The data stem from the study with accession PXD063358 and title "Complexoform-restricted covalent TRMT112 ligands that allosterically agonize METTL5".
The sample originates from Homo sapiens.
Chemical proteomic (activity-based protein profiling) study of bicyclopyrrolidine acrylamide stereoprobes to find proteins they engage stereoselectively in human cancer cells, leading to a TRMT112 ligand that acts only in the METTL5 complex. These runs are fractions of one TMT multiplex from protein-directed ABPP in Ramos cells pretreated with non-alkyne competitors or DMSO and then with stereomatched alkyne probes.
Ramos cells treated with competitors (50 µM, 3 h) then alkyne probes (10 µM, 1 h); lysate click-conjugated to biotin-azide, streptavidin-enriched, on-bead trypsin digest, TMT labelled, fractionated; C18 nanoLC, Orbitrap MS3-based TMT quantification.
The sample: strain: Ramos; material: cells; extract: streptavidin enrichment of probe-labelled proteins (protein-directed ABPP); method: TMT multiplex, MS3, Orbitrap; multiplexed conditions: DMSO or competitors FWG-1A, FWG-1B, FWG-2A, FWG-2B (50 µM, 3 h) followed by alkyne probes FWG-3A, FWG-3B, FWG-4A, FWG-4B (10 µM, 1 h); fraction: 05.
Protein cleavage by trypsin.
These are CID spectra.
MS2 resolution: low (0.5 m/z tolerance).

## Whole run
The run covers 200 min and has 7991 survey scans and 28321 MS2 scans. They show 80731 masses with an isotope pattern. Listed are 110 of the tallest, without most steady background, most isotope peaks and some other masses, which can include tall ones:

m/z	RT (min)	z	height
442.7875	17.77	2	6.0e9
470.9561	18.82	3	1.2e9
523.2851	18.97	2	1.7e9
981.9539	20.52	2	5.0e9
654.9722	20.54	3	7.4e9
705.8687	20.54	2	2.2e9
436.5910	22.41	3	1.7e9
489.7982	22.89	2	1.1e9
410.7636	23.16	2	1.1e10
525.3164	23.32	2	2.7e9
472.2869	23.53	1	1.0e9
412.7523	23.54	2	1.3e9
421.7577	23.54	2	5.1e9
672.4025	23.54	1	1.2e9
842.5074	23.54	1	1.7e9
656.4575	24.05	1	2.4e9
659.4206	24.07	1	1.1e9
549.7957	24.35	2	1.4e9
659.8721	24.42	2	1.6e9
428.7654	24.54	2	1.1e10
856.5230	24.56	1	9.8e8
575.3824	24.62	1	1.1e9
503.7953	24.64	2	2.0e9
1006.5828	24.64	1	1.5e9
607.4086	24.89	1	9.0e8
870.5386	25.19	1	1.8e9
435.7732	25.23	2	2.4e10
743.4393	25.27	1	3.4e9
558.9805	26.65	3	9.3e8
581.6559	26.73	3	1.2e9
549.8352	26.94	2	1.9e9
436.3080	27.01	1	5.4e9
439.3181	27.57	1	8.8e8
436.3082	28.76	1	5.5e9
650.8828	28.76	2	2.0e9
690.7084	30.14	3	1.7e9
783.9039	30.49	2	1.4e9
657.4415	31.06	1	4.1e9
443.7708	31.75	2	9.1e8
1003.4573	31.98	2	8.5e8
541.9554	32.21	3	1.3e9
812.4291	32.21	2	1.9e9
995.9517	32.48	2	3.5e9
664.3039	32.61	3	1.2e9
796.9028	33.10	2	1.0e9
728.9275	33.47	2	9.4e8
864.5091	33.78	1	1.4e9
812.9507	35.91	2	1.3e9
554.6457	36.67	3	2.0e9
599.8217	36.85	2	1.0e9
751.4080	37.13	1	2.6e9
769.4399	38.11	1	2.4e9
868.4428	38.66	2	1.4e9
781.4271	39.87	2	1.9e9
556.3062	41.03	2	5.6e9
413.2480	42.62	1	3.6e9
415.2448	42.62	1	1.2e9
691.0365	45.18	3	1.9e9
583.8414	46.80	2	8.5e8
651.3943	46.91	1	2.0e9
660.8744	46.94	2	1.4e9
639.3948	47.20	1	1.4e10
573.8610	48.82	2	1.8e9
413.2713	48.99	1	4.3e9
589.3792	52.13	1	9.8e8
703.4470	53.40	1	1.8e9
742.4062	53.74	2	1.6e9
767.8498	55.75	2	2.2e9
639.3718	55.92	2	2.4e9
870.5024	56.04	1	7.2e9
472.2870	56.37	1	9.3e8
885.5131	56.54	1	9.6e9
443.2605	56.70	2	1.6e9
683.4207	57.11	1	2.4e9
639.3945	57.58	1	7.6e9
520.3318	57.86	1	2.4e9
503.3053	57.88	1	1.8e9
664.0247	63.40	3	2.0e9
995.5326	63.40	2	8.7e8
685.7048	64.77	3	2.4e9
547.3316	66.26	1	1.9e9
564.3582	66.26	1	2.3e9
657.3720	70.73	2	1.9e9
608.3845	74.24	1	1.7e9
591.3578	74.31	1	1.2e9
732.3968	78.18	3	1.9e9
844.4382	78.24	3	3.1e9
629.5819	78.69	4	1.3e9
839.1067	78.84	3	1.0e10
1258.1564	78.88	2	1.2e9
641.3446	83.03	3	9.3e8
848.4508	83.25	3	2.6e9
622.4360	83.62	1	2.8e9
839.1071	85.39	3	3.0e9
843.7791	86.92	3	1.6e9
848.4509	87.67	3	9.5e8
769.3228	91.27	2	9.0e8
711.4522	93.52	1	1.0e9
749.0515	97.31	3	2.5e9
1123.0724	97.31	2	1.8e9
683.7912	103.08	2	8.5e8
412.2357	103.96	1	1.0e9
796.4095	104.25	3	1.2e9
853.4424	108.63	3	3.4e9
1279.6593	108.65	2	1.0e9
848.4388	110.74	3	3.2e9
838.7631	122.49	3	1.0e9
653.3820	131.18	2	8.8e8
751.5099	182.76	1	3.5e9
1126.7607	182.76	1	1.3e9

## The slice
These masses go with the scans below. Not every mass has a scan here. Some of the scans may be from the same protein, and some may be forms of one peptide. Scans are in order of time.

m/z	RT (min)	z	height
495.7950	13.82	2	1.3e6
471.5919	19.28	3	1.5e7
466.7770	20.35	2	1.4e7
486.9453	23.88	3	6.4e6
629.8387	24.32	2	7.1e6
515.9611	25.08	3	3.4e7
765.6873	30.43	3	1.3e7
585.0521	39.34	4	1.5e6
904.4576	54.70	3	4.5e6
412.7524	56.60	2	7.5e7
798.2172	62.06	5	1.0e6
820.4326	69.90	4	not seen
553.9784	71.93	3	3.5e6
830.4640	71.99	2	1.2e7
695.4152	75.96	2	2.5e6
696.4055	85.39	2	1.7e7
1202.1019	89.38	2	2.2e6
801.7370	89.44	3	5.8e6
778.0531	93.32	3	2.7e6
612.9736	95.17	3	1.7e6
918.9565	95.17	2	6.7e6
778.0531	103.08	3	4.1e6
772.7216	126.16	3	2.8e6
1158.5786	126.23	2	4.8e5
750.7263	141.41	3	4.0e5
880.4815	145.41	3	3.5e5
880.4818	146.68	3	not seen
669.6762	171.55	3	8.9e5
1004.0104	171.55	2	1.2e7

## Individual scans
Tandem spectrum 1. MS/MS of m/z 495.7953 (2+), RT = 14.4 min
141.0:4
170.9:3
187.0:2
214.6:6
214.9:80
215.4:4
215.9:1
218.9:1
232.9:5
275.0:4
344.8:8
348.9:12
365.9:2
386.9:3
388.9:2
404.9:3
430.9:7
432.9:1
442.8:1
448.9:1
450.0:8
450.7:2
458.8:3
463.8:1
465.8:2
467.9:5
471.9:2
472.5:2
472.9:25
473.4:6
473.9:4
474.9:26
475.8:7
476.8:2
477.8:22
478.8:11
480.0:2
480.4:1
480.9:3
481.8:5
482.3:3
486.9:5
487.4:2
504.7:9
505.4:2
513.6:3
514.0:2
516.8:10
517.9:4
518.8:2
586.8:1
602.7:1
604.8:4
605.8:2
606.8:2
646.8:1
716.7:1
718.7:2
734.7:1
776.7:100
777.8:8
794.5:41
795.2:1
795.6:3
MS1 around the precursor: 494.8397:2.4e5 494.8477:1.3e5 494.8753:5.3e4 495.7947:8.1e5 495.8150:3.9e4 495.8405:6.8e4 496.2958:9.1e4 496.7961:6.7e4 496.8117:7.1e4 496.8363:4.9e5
Best match: none found

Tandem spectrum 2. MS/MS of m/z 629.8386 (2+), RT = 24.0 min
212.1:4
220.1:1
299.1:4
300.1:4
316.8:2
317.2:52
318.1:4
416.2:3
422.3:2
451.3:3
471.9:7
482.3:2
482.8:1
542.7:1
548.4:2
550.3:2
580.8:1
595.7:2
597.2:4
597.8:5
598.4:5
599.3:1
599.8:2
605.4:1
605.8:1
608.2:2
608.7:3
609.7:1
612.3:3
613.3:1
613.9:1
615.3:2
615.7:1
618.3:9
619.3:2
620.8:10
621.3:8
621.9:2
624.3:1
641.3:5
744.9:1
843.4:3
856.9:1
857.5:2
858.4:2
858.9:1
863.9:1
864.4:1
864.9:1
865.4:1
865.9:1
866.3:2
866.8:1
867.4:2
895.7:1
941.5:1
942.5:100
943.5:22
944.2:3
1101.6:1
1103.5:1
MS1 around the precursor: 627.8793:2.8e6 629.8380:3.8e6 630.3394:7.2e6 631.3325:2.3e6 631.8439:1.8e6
Best match: (tmtpro)-ANQPQVPNS (prob. 98%)
Assignments: y3 = 317.2, y4 = 416.2, y6 = 641.3, b3 = 618.3, b5 = 843.4, b6 = 942.5, y3-H2O = 299.1, y3-NH3 = 300.1, y8-NH3 = 866.3, precursor-H2O++ = 620.8, b3 isotope = 619.3, b6 isotope = 943.5

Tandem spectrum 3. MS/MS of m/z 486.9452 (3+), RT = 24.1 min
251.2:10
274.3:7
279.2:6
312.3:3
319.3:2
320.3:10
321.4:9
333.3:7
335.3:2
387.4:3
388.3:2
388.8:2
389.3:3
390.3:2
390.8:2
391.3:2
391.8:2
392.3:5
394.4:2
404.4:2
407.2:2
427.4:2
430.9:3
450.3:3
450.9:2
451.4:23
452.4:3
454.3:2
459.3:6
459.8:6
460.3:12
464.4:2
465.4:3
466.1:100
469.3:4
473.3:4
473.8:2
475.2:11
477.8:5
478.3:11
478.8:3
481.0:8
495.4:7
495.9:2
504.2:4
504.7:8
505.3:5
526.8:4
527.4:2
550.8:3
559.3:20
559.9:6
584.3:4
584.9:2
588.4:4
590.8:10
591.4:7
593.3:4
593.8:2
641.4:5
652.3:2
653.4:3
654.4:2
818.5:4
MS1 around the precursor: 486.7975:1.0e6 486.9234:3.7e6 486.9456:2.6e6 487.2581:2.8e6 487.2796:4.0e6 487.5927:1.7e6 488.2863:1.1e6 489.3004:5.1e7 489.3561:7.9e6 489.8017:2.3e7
Best match: (tmtpro)-VAITEHTEVR (prob. 90%)
Assignments: y2 = 274.3, y5 = 641.4, b1 = 404.4, b2 = 475.2, b3 = 588.4, b5 = 818.5, b6++ = 478.3, precursor-H2O+++ = 481.0

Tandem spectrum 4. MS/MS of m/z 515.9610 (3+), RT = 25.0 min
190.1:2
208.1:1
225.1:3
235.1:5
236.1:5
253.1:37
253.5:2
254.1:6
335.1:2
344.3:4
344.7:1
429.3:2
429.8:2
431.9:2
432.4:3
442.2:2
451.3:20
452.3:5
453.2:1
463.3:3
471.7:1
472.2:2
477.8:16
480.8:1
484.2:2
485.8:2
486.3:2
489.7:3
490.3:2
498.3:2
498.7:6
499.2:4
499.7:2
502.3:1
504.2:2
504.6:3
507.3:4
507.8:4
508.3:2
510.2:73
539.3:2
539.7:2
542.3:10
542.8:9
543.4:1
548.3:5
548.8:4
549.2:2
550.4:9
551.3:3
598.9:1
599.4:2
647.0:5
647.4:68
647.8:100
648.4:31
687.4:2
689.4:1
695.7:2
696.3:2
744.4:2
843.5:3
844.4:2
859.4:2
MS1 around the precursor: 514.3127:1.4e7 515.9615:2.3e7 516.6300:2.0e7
Best match: DHPLPEVAHVK(tmtpro) (prob. 99%)
Assignments: y1 = 451.3, y2 = 550.4, y3 = 687.4, y5++ = 429.3, y9++ = 647.8, y10+++ = 477.8, b2 = 253.1, b4 = 463.3, b8 = 859.4, b10++ = 548.3, b2-H2O = 235.1, a2 = 225.1, y7++ or b5-H2O = 542.3, precursor-H2O+++ = 510.2, y1 isotope = 452.3, y2 isotope = 551.3

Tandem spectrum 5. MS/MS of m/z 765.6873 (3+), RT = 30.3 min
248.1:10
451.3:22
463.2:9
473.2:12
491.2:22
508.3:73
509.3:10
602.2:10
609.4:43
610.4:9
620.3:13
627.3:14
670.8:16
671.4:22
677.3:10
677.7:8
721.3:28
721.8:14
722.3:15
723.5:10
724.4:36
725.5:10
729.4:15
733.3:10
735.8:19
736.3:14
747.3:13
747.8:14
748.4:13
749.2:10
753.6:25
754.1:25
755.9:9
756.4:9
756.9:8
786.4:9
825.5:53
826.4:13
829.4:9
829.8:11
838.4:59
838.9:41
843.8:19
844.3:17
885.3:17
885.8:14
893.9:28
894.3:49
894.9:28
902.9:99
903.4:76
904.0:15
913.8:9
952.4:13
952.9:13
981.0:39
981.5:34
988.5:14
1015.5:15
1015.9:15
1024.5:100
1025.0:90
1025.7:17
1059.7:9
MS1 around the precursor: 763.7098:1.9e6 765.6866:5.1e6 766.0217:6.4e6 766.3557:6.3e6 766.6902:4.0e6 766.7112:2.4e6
Best match: SC(cam)SGVEFSTSGHAYTDTGK(tmtpro) (prob. 99%)
Assignments: y1 = 451.3, y2 = 508.3, y3 = 609.4, y4 = 724.4, y5 = 825.5, y6 = 988.5, y7 = 1059.7, y9++ = 627.3, y10++ = 670.8, y11++ = 721.3, y13++ = 838.4, y14++ = 902.9, y15++ = 952.4, y16++ = 981.0, y17++ = 1024.5, b2 = 248.1, b5 = 491.2, b6 = 620.3, b14++ = 735.8, b15++ = 786.4, b16++ = 843.8, b17++ = 894.3, b5-H2O = 473.2, b6-H2O = 602.2, a5 = 463.2, y2 isotope = 509.3, y3 isotope = 610.4, y4 isotope = 725.5, y5 isotope = 826.4

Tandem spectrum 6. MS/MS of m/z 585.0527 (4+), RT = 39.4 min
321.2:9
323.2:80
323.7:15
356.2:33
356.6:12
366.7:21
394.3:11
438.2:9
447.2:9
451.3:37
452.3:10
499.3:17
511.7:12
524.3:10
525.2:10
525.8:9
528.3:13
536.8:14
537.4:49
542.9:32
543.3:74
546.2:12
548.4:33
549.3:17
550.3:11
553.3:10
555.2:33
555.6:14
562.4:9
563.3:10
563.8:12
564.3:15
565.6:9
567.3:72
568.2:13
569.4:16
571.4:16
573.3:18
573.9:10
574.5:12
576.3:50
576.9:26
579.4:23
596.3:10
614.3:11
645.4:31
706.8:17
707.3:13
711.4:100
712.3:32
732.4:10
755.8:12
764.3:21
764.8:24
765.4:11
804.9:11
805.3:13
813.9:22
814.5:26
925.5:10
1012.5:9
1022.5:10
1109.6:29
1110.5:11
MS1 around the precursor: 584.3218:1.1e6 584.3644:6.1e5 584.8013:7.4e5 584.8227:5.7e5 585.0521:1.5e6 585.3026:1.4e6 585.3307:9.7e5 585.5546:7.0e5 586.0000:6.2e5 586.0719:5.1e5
Best match: (tmtpro)-YGADVDVNHHLTPDVQPR (prob. 98%)
Assignments: y4 = 499.3, y5 = 614.3, y13++ = 764.3, b2 = 525.2, b3 = 596.3, y6++ or b4++ = 356.2, y14+++ or b12+++ = 543.3, y12++ or b10++ = 706.8, y6 or b4 = 711.4, y14++ or b12++ = 813.9, y8 or b6 = 925.5

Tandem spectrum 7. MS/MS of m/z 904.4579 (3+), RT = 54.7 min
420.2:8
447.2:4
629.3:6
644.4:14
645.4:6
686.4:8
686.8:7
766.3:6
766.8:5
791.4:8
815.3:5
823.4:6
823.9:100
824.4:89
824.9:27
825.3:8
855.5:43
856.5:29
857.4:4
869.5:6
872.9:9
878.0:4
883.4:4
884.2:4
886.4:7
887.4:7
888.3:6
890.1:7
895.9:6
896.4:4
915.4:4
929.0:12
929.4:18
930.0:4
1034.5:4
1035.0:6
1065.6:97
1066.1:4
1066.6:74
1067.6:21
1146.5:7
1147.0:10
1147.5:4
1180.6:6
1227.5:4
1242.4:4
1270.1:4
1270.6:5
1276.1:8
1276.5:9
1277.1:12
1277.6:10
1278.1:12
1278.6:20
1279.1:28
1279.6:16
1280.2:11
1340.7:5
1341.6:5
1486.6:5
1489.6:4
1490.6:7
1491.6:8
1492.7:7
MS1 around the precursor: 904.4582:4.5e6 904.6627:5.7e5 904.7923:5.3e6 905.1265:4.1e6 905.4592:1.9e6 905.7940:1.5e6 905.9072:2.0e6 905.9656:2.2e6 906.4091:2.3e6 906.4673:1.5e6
Best match: (tmtpro)-DK(tmtpro)EC(cam)TEC(cam)DPLPNPSLTAR (prob. 99%)
Assignments: y6 = 644.4, y8 = 855.5, y10 = 1065.6, y11 = 1180.6, y12 = 1340.7, y17++ = 1147.0, b1 = 420.2, b6++ = 686.4, b7++ = 766.3, b8++ = 823.9, b9++ = 872.9, b10++ = 929.4, b12++ = 1034.5, y6 isotope = 645.4, y8 isotope = 856.5

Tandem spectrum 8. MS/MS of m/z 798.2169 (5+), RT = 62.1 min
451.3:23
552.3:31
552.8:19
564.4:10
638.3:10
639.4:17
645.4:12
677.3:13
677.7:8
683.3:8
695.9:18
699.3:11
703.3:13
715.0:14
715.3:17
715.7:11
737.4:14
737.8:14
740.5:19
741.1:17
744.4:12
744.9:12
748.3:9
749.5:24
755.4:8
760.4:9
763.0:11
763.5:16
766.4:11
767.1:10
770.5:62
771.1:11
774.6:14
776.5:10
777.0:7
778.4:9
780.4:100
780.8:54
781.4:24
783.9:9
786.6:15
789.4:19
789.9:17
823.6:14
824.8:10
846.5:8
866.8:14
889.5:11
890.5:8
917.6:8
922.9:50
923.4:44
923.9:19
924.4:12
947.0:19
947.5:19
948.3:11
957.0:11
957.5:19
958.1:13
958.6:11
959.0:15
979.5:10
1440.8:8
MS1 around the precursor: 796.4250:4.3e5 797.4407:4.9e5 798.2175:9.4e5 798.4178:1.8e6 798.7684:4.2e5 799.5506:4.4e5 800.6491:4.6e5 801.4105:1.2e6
Best match: (tmtpro)-ETVK(tmtpro)YEEELDLHDEEETSVPGRPGSTK(tmtpro) (prob. 99%)
Assignments: y1 = 451.3, y2 = 552.3, y3 = 639.4, y10++ = 645.4, y11++ = 695.9, y12++ = 760.4, y14++ = 889.5, y15++ = 947.0, y16+++ = 677.7, y17+++ = 715.3, b7++ = 744.4, b10++ = 922.9, b11++ = 979.5, b14+++ = 780.4, b15+++ = 823.6, y5-NH3 = 776.5

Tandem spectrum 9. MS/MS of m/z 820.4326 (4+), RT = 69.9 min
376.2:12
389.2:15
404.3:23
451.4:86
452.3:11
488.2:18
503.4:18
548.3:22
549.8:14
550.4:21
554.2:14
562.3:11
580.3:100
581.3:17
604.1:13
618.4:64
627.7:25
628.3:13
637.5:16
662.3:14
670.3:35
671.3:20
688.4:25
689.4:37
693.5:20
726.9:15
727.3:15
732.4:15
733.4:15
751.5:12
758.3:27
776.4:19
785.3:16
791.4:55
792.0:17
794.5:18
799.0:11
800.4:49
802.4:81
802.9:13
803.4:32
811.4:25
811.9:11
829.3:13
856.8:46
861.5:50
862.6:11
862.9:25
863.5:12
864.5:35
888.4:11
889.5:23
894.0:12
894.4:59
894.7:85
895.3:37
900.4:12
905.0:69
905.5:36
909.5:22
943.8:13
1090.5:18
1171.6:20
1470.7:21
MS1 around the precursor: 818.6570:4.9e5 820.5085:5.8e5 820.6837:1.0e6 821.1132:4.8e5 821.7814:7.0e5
Best match: (tmtpro)-TTEC(cam)ISEESEPEDQK(tmtpro)LTLEK(tmtpro) (prob. 90%)
Assignments: y1 = 451.4, y2 = 580.3, y3 = 693.5, y4 = 794.5, y8++ = 792.0, y9++ = 856.8, y10++ = 905.0, y10+++ = 604.1, b5 = 909.5, b10 = 1470.7, y2-H2O = 562.3, b3-H2O = 618.4, b10-H2O++ = 726.9, y1 isotope = 452.3, y2 isotope = 581.3

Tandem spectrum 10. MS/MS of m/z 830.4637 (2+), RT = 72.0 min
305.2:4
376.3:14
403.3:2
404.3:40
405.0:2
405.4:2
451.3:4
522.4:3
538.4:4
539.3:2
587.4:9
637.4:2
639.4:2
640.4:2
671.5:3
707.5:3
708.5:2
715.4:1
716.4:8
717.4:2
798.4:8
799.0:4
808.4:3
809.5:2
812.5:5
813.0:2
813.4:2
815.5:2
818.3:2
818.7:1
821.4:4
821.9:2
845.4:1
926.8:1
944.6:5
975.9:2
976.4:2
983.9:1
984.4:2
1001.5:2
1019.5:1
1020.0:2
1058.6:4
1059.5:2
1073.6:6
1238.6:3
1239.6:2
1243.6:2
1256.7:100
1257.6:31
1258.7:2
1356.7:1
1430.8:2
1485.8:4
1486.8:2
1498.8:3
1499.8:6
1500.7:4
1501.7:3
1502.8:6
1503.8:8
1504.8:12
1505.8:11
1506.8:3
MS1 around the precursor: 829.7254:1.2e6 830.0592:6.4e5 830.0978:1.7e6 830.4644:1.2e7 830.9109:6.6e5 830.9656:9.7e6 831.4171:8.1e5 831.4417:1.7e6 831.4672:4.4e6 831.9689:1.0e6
Best match: (tmtpro)-VPTGGVEEGLLER (prob. 99%)
Assignments: y5 = 587.4, y10 = 1058.6, y12 = 1256.7, b1 = 404.3, b6 = 815.5, b8 = 1073.6, b12 = 1485.8, y9-NH3 = 984.4, y12-H2O = 1238.6, a1 = 376.3, y6 or b5 = 716.4, precursor-H2O++ = 821.4, y10 isotope = 1059.5, y12 isotope = 1257.6, b12 isotope = 1486.8

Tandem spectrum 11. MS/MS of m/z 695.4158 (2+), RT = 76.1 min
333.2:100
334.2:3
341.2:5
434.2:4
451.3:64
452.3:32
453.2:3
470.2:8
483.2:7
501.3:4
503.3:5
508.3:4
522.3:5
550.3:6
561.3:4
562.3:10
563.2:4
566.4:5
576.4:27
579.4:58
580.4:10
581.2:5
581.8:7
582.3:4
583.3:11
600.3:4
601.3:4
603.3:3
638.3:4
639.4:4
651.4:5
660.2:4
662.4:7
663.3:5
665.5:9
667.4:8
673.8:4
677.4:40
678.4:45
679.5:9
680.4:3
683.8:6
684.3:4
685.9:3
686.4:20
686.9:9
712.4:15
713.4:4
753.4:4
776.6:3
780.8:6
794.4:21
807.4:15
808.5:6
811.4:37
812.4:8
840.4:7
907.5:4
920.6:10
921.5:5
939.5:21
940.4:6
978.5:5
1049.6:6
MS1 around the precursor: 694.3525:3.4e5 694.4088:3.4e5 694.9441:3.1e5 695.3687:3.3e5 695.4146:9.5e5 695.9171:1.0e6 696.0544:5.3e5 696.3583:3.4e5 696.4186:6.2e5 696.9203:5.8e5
Best match: NLLELEVQK(tmtpro) (prob. 99%)
Assignments: y1 = 451.3, y2 = 579.4, y3 = 678.4, y4 = 807.4, y5 = 920.6, y6 = 1049.6, y7++ = 581.8, b3 = 341.2, b4 = 470.2, b5 = 583.3, b6 = 712.4, b7 = 811.4, b8 = 939.5, y1-NH3 = 434.2, y2-H2O = 561.3, y2-NH3 = 562.3, b5-NH3 = 566.4, b7-NH3 = 794.4, precursor-H2O++ = 686.4, y2-NH3 isotope = 563.2, y2 isotope = 580.4, y3 isotope = 679.5, b6 isotope = 713.4, y4 isotope = 808.5, b7 isotope = 812.4, b8 isotope = 940.4

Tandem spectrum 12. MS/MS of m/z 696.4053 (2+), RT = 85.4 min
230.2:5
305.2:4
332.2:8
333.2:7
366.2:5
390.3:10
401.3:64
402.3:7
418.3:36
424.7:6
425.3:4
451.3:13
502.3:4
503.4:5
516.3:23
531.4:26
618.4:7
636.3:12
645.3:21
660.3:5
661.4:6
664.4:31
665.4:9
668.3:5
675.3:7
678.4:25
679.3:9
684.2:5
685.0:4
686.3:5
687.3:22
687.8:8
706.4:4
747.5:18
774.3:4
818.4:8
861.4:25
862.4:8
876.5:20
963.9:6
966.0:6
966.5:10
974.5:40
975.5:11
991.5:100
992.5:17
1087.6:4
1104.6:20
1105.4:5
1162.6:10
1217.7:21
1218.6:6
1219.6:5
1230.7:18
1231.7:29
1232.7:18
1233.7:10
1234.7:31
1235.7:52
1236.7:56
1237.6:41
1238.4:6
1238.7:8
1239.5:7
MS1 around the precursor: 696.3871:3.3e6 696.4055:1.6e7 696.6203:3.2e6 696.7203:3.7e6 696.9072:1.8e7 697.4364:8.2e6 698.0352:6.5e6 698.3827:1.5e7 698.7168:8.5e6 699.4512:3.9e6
Best match: (tmtpro)-LISEEDLLR (prob. 99%)
Assignments: y3 = 401.3, y4 = 516.3, y5 = 645.3, y6 = 774.3, y7 = 861.4, y8 = 974.5, b1 = 418.3, b2 = 531.4, b3 = 618.4, b4 = 747.5, b5 = 876.5, b6 = 991.5, b7 = 1104.6, b8 = 1217.7, b7-NH3 = 1087.6, a1 = 390.3, a2 = 503.4, precursor-H2O++ = 687.3, y3 isotope = 402.3, y7 isotope = 862.4, y8 isotope = 975.5, b6 isotope = 992.5, b7 isotope = 1105.4, b8 isotope = 1218.6

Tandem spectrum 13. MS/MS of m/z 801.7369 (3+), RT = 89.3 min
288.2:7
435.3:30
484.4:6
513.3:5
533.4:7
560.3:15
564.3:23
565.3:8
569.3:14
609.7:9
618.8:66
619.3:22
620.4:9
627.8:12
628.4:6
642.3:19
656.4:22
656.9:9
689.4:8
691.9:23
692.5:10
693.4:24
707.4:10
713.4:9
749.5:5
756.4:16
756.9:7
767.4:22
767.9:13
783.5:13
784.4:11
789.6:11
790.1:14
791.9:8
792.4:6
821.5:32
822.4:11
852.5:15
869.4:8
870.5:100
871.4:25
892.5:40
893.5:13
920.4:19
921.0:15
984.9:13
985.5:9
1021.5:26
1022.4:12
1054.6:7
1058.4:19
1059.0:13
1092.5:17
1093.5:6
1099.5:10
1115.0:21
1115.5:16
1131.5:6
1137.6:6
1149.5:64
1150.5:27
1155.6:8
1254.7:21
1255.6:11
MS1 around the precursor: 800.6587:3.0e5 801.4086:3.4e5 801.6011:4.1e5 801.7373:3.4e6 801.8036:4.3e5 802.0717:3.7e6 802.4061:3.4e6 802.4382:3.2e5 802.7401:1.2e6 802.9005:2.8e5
Best match: (tmtpro)-EVSSYPSTVGAEAQEEFLR (prob. 99%)
Assignments: y2 = 288.2, y3 = 435.3, y4 = 564.3, y5 = 693.4, y6 = 821.5, y7 = 892.5, y8 = 1021.5, y9 = 1092.5, y10 = 1149.5, y14++ = 767.4, b2 = 533.4, b4 = 707.4, b5 = 870.5, b6++ = 484.4, b7 = 1054.6, b8 = 1155.6, b9 = 1254.7, b9++ = 627.8, b10++ = 656.4, b11++ = 691.9, b12++ = 756.4, b13++ = 791.9, b15++ = 920.4, b16++ = 984.9, b17++ = 1058.4, b18++ = 1115.0, y10-H2O = 1131.5, b4-H2O = 689.4, b5-H2O = 852.5, b8-H2O = 1137.6, b9-H2O++ = 618.8, y4 isotope = 565.3, y6 isotope = 822.4, b5 isotope = 871.4, y7 isotope = 893.5, y8 isotope = 1022.4, y9 isotope = 1093.5, y10 isotope = 1150.5, b9 isotope = 1255.6

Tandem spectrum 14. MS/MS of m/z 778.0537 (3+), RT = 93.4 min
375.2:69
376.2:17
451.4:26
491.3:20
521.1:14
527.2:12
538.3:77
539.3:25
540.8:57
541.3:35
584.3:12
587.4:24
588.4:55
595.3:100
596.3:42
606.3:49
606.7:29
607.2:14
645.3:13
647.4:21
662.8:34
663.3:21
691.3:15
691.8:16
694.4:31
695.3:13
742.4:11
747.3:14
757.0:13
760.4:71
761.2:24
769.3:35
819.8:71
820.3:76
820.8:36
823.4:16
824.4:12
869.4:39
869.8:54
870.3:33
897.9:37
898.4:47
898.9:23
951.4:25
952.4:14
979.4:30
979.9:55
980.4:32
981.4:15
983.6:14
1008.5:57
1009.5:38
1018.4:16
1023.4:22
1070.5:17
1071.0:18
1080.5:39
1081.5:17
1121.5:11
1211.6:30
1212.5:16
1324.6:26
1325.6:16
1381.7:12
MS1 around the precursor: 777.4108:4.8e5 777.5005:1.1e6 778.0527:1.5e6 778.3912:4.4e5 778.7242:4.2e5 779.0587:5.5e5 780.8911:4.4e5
Best match: (tmtpro)-VADEM(ox)DVMLGQEVGYSIR (prob. 99%)
Assignments: y3 = 375.2, y4 = 538.3, y5 = 595.3, y6 = 694.4, y7 = 823.4, y8 = 951.4, y9 = 1008.5, y10 = 1121.5, b6++ = 491.3, b7 = 1080.5, b8 = 1211.6, b9 = 1324.6, b9++ = 662.8, b10 = 1381.7, b10++ = 691.3, b12++ = 820.3, b13++ = 869.8, b14++ = 898.4, b15++ = 979.9, b16++ = 1023.4, b17-H2O++ = 1070.5, y3 isotope = 376.2, y4 isotope = 539.3, y5 isotope = 596.3, y6 isotope = 695.3, y8 isotope = 952.4, y9 isotope = 1009.5, b7 isotope = 1081.5, b8 isotope = 1212.5, b9 isotope = 1325.6

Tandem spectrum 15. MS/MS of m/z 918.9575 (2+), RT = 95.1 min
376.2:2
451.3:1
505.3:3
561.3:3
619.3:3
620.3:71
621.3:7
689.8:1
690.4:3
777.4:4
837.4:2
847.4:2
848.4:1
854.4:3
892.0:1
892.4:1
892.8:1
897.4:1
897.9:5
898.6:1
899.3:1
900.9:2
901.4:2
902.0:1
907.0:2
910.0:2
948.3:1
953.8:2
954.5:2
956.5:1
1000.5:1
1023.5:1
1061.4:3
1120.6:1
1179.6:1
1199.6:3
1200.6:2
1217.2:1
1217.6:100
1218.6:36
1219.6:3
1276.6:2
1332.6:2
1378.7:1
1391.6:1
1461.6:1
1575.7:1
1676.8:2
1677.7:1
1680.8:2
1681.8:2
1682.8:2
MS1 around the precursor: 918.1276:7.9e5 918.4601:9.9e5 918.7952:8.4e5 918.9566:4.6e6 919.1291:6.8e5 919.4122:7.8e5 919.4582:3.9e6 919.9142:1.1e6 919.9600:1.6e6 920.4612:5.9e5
Best match: (tmtpro)-AEDPPWFEGLESR (prob. 99%)
Assignments: y5 = 561.3, y6 = 690.4, y10 = 1217.6, b2 = 505.3, b3 = 620.3, b6 = 1000.5, b8 = 1276.6, b11 = 1575.7, y10-H2O = 1199.6, b3 isotope = 621.3, y10 isotope = 1218.6

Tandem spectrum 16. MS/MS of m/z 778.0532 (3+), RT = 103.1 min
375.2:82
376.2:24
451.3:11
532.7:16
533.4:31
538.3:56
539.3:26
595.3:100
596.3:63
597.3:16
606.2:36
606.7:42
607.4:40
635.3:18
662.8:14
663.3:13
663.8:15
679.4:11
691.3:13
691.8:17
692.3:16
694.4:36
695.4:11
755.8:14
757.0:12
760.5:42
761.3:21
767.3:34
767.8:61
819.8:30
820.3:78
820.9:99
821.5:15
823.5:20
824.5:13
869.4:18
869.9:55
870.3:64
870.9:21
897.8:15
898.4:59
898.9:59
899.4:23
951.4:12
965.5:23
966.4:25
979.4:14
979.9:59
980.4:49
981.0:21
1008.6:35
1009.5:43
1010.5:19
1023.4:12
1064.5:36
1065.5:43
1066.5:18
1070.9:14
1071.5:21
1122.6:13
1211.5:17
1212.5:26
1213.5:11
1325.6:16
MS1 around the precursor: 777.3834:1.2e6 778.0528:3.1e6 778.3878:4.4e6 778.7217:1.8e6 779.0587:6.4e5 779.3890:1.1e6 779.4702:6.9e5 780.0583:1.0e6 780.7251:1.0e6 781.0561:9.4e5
Same precursor as scan 14, but 10 min later. A modification may sit on another residue here, which would move the fragments between the two sites. Recurring here: that scan's b16++, y3, y4, y5, y6, y7, y8 and y9.
Best match: (tmtpro)-VADEMDVM(ox)LGQEVGYSIR (prob. 98%)
Assignments: y3 = 375.2, y4 = 538.3, y5 = 595.3, y6 = 694.4, y7 = 823.5, y8 = 951.4, y9 = 1008.6, y11++ = 635.3, b6 = 965.5, b7 = 1064.5, b8 = 1211.5, b9++ = 662.8, b10++ = 691.3, b11++ = 755.8, b12++ = 820.3, b13++ = 869.9, b14++ = 898.4, b15++ = 979.9, b16++ = 1023.4, y3 isotope = 376.2, y4 isotope = 539.3, y6 isotope = 695.4, y7 isotope = 824.5

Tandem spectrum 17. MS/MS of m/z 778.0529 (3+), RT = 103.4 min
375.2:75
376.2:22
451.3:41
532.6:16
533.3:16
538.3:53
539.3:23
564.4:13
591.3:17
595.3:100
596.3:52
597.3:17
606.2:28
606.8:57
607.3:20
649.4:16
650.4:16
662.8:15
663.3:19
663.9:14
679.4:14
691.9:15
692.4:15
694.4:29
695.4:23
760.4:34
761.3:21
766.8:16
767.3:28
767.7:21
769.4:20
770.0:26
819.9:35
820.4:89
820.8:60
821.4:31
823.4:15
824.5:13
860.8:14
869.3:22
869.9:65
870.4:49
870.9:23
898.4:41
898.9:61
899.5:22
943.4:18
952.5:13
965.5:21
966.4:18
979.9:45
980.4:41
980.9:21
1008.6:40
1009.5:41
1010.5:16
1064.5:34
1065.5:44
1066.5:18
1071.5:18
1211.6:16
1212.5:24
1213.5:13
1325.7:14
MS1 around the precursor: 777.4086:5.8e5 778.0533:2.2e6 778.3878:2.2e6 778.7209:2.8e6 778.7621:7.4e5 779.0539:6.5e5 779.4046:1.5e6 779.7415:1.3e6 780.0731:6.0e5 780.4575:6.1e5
The same precursor as scan 16 and at about the same time. Shared peaks include scan 16's b14++, b15++, y3, y4, y5, y6, y7 and y9.
Best match: (tmtpro)-VADEMDVM(ox)LGQEVGYSIR (prob. 98%)
Assignments: y3 = 375.2, y4 = 538.3, y5 = 595.3, y6 = 694.4, y7 = 823.4, y9 = 1008.6, b6 = 965.5, b7 = 1064.5, b8 = 1211.6, b9++ = 662.8, b12++ = 820.4, b13++ = 869.9, b14++ = 898.4, b15++ = 979.9, y3 isotope = 376.2, y4 isotope = 539.3, y5 isotope = 596.3

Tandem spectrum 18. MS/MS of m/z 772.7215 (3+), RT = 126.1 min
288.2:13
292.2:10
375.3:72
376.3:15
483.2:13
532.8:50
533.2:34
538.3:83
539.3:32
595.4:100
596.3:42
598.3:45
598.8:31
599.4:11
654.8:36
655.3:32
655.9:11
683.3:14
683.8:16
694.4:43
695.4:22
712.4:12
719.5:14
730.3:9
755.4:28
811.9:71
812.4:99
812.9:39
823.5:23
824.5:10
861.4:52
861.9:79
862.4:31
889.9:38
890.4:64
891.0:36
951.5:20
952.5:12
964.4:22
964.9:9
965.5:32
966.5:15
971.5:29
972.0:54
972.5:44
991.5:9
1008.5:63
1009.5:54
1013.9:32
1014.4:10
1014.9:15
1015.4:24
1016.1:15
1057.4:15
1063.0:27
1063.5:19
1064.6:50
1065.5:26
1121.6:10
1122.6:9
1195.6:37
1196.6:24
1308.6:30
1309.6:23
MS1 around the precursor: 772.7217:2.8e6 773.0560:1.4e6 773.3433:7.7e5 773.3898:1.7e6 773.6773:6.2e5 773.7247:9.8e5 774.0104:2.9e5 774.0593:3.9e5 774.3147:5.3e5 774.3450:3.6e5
Compared with scan 17, this peptide measures about 15.99 Da lighter. Shared peaks include scan 17's b6, b7, y3, y4, y5, y6, y7 and y9. Shifted by that mass, divided by the ion's charge: that scan's b8 to 1195.6, b9++ to 654.8, b12++ to 812.4, b13++ to 861.9, b14++ to 890.4.
Best match: (tmtpro)-VADEMDVMLGQEVGYSIR (prob. 99%)
Assignments: y2 = 288.2, y3 = 375.3, y4 = 538.3, y5 = 595.4, y6 = 694.4, y7 = 823.5, y8 = 951.5, y9 = 1008.5, y10 = 1121.6, b4 = 719.5, b6 = 965.5, b6++ = 483.2, b7 = 1064.6, b8 = 1195.6, b9 = 1308.6, b9++ = 654.8, b10++ = 683.8, b12++ = 812.4, b13++ = 861.9, b14++ = 890.4, b15++ = 972.0, b16++ = 1015.4, y9-NH3 = 991.5, y4 isotope = 539.3, y5 isotope = 596.3, y6 isotope = 695.4, y7 isotope = 824.5, y8 isotope = 952.5, b6 isotope = 966.5, b7 isotope = 1065.5, b8 isotope = 1196.6, b9 isotope = 1309.6

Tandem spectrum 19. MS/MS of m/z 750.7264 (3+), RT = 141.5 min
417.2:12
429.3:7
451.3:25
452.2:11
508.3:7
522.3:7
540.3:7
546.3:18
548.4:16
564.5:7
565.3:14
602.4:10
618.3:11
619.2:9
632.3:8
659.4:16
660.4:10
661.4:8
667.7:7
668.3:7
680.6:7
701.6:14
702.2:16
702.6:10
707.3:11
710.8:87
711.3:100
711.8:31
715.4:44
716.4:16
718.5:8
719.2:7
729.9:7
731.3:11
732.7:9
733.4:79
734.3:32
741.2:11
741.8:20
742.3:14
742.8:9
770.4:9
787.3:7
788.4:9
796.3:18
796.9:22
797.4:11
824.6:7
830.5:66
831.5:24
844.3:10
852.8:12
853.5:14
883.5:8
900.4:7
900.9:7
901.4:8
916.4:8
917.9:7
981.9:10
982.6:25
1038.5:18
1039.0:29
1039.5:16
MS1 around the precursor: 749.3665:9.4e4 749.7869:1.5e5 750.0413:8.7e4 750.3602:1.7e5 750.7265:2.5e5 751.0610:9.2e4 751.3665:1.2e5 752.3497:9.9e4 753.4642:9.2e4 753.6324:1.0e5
Best match: (tmtpro)-LLALDPMM(ox)EQEIEEIR (prob. 60%) or (tmtpro)-LLALDPM(ox)MEQEIEEIR (prob. 40%)
The fragments leave the site open.
Assignments (first sequence): y3 = 417.2, y4 = 546.3, y5 = 659.4, y6 = 788.4, y7 = 916.4, y11++ = 711.3, b3 = 602.4, b4 = 715.4, b5 = 830.5, b11++ = 796.3, b14++ = 981.9, b15++ = 1038.5, y6-H2O = 770.4, b4 isotope = 716.4, b5 isotope = 831.5

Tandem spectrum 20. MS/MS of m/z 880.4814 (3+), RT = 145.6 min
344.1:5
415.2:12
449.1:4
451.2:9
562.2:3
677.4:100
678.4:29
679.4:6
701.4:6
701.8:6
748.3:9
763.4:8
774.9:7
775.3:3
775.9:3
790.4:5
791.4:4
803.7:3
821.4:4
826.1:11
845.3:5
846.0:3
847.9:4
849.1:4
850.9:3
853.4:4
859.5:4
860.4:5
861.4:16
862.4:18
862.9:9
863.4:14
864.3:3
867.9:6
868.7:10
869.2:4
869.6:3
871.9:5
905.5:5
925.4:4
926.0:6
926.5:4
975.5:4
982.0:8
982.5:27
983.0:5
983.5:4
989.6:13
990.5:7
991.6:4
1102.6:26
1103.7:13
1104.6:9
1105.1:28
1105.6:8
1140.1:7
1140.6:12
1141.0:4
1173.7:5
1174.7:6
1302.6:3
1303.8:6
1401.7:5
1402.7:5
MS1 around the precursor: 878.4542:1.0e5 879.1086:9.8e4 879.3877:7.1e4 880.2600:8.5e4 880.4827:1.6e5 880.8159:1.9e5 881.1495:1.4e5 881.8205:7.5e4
Best match: (tmtpro)-EDTLLLIAEVM(ox)GEDIPEK(tmtpro) (prob. 99%)
Assignments: y1 = 451.2, y3 = 677.4, y4 = 790.4, y5 = 905.5, y12++ = 826.1, b4 = 763.4, b6 = 989.6, b7 = 1102.6, b8 = 1173.7, b10 = 1401.7, b10++ = 701.4, b11++ = 774.9, b13++ = 867.9, b15++ = 982.5, y3 isotope = 678.4, b6 isotope = 990.5, b10 isotope = 1402.7

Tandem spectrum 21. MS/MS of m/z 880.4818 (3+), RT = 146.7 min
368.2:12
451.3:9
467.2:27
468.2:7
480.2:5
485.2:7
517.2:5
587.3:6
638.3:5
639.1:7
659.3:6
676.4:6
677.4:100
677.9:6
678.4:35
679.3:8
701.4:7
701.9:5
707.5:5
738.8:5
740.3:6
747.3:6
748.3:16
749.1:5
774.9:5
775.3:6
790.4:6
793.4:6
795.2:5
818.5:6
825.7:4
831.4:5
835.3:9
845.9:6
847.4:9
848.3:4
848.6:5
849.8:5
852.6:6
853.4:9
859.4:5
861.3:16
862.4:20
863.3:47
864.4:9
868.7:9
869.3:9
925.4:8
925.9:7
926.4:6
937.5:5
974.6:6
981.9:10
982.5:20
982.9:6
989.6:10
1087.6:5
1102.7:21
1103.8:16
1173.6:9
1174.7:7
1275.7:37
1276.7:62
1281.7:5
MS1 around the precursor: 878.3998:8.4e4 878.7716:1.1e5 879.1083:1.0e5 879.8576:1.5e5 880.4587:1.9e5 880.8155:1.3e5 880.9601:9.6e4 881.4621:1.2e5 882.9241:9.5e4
The same precursor as scan 20. Recurring here: scan 20's b7, b8, b10++, b11++, b15++, y1, y3 and y4.
Best match: (tmtpro)-EDTLLLIAEVM(ox)GEDIPEK(tmtpro) (prob. 90%)
Assignments: y1 = 451.3, y3 = 677.4, y4 = 790.4, b6 = 989.6, b7 = 1102.7, b8 = 1173.6, b10++ = 701.4, b11++ = 774.9, b14++ = 925.4, b15++ = 982.5, b8 isotope = 1174.7

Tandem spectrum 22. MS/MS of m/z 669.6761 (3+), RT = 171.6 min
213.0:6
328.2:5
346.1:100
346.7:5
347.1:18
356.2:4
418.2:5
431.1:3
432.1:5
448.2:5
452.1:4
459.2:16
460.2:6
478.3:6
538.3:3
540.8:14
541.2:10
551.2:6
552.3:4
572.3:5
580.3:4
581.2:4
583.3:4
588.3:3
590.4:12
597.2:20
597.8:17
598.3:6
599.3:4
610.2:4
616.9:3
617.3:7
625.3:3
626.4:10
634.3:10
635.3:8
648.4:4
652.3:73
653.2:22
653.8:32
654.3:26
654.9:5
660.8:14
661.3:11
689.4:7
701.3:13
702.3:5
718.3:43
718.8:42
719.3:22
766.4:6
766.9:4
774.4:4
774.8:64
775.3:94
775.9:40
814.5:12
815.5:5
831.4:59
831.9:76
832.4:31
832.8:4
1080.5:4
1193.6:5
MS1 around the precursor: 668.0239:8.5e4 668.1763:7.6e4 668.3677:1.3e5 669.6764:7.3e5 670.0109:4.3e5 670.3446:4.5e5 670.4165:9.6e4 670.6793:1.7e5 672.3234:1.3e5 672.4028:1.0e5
Best match: (tmtpro)-IDGVEDM(ox)LLELLPDD (prob. 90%)
Assignments: y3 = 346.1, y4 = 459.2, y6 = 701.3, y7 = 814.5, b1 = 418.2, b3 = 590.4, b4 = 689.4, b7 = 1080.5, b7++ = 540.8, b8 = 1193.6, b8++ = 597.2, b9++ = 653.8, b10++ = 718.3, b11++ = 775.3, b12++ = 831.9, y3-H2O = 328.2, b8-H2O++ = 588.3, a4 = 661.3, y4 isotope = 460.2, y6 isotope = 702.3, y7 isotope = 815.5

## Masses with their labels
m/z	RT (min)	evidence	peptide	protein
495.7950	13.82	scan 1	unlabelled	-
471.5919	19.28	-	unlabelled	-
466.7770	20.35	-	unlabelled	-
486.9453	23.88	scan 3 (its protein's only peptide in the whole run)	(tmtpro)-VAITEHTEVR	ASPM (rests on one peptide)
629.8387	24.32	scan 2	(tmtpro)-ANQPQVPNS	DICER1
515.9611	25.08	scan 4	DHPLPEVAHVK(tmtpro)	COX4I1
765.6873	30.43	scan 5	SC(cam)SGVEFSTSGHAYTDTGK(tmtpro)	VDAC3
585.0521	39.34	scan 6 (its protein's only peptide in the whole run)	(tmtpro)-YGADVDVNHHLTPDVQPR	ASB1 (rests on one peptide)
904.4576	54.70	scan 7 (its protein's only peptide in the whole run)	(tmtpro)-DK(tmtpro)EC(cam)TEC(cam)DPLPNPSLTAR	CD27 (rests on one peptide)
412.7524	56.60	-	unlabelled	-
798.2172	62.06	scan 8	(tmtpro)-ETVK(tmtpro)YEEELDLHDEEETSVPGRPGSTK(tmtpro)	DICER1
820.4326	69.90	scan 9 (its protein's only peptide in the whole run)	(tmtpro)-TTEC(cam)ISEESEPEDQK(tmtpro)LTLEK(tmtpro)	GRPEL2 (rests on one peptide)
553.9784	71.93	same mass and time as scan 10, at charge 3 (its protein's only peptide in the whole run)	(tmtpro)-VPTGGVEEGLLER	Immunoglobulin delta heavy chain (P0DOX3) (or a close relative) (rests on one peptide)
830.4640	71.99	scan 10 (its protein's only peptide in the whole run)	(tmtpro)-VPTGGVEEGLLER	Immunoglobulin delta heavy chain (P0DOX3) (or a close relative) (rests on one peptide)
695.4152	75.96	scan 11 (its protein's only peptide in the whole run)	NLLELEVQK(tmtpro)	KNL1 (rests on one peptide)
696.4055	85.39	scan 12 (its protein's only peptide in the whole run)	(tmtpro)-LISEEDLLR	MYC (rests on one peptide)
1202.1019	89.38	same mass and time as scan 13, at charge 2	(tmtpro)-EVSSYPSTVGAEAQEEFLR	DFFB
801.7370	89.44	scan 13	(tmtpro)-EVSSYPSTVGAEAQEEFLR	DFFB
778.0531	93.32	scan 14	(tmtpro)-VADEM(ox)DVMLGQEVGYSIR	DHX15
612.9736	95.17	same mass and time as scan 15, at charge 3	(tmtpro)-AEDPPWFEGLESR	DFFB
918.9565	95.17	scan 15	(tmtpro)-AEDPPWFEGLESR	DFFB
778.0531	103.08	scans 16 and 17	(tmtpro)-VADEMDVM(ox)LGQEVGYSIR	DHX15
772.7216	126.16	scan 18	(tmtpro)-VADEMDVMLGQEVGYSIR	DHX15
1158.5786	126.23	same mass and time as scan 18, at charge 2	(tmtpro)-VADEMDVMLGQEVGYSIR	DHX15
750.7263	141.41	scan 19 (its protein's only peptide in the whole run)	(tmtpro)-LLALDPMM(ox)EQEIEEIR (site uncertain)	STK4 (rests on one peptide)
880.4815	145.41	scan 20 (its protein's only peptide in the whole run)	(tmtpro)-EDTLLLIAEVM(ox)GEDIPEK(tmtpro)	C8orf76 (rests on one peptide)
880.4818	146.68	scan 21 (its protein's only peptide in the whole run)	(tmtpro)-EDTLLLIAEVM(ox)GEDIPEK(tmtpro)	C8orf76 (rests on one peptide)
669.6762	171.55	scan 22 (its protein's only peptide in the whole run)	(tmtpro)-IDGVEDM(ox)LLELLPDD	TCL1A (rests on one peptide)
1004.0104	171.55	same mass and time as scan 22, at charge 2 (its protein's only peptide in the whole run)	(tmtpro)-IDGVEDM(ox)LLELLPDD	TCL1A (rests on one peptide)

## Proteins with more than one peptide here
- Scans 2 and 8: 2 peptides of Endoribonuclease Dicer (DICER1, Q9UPY3). These scans cover residues 718-744 and 1914-1922 of its 1922 residues.
- Scans 13 and 15: 2 peptides of DNA fragmentation factor subunit beta (DFFB, O76075). These scans cover residues 136-148 and 170-188 of its 338 residues.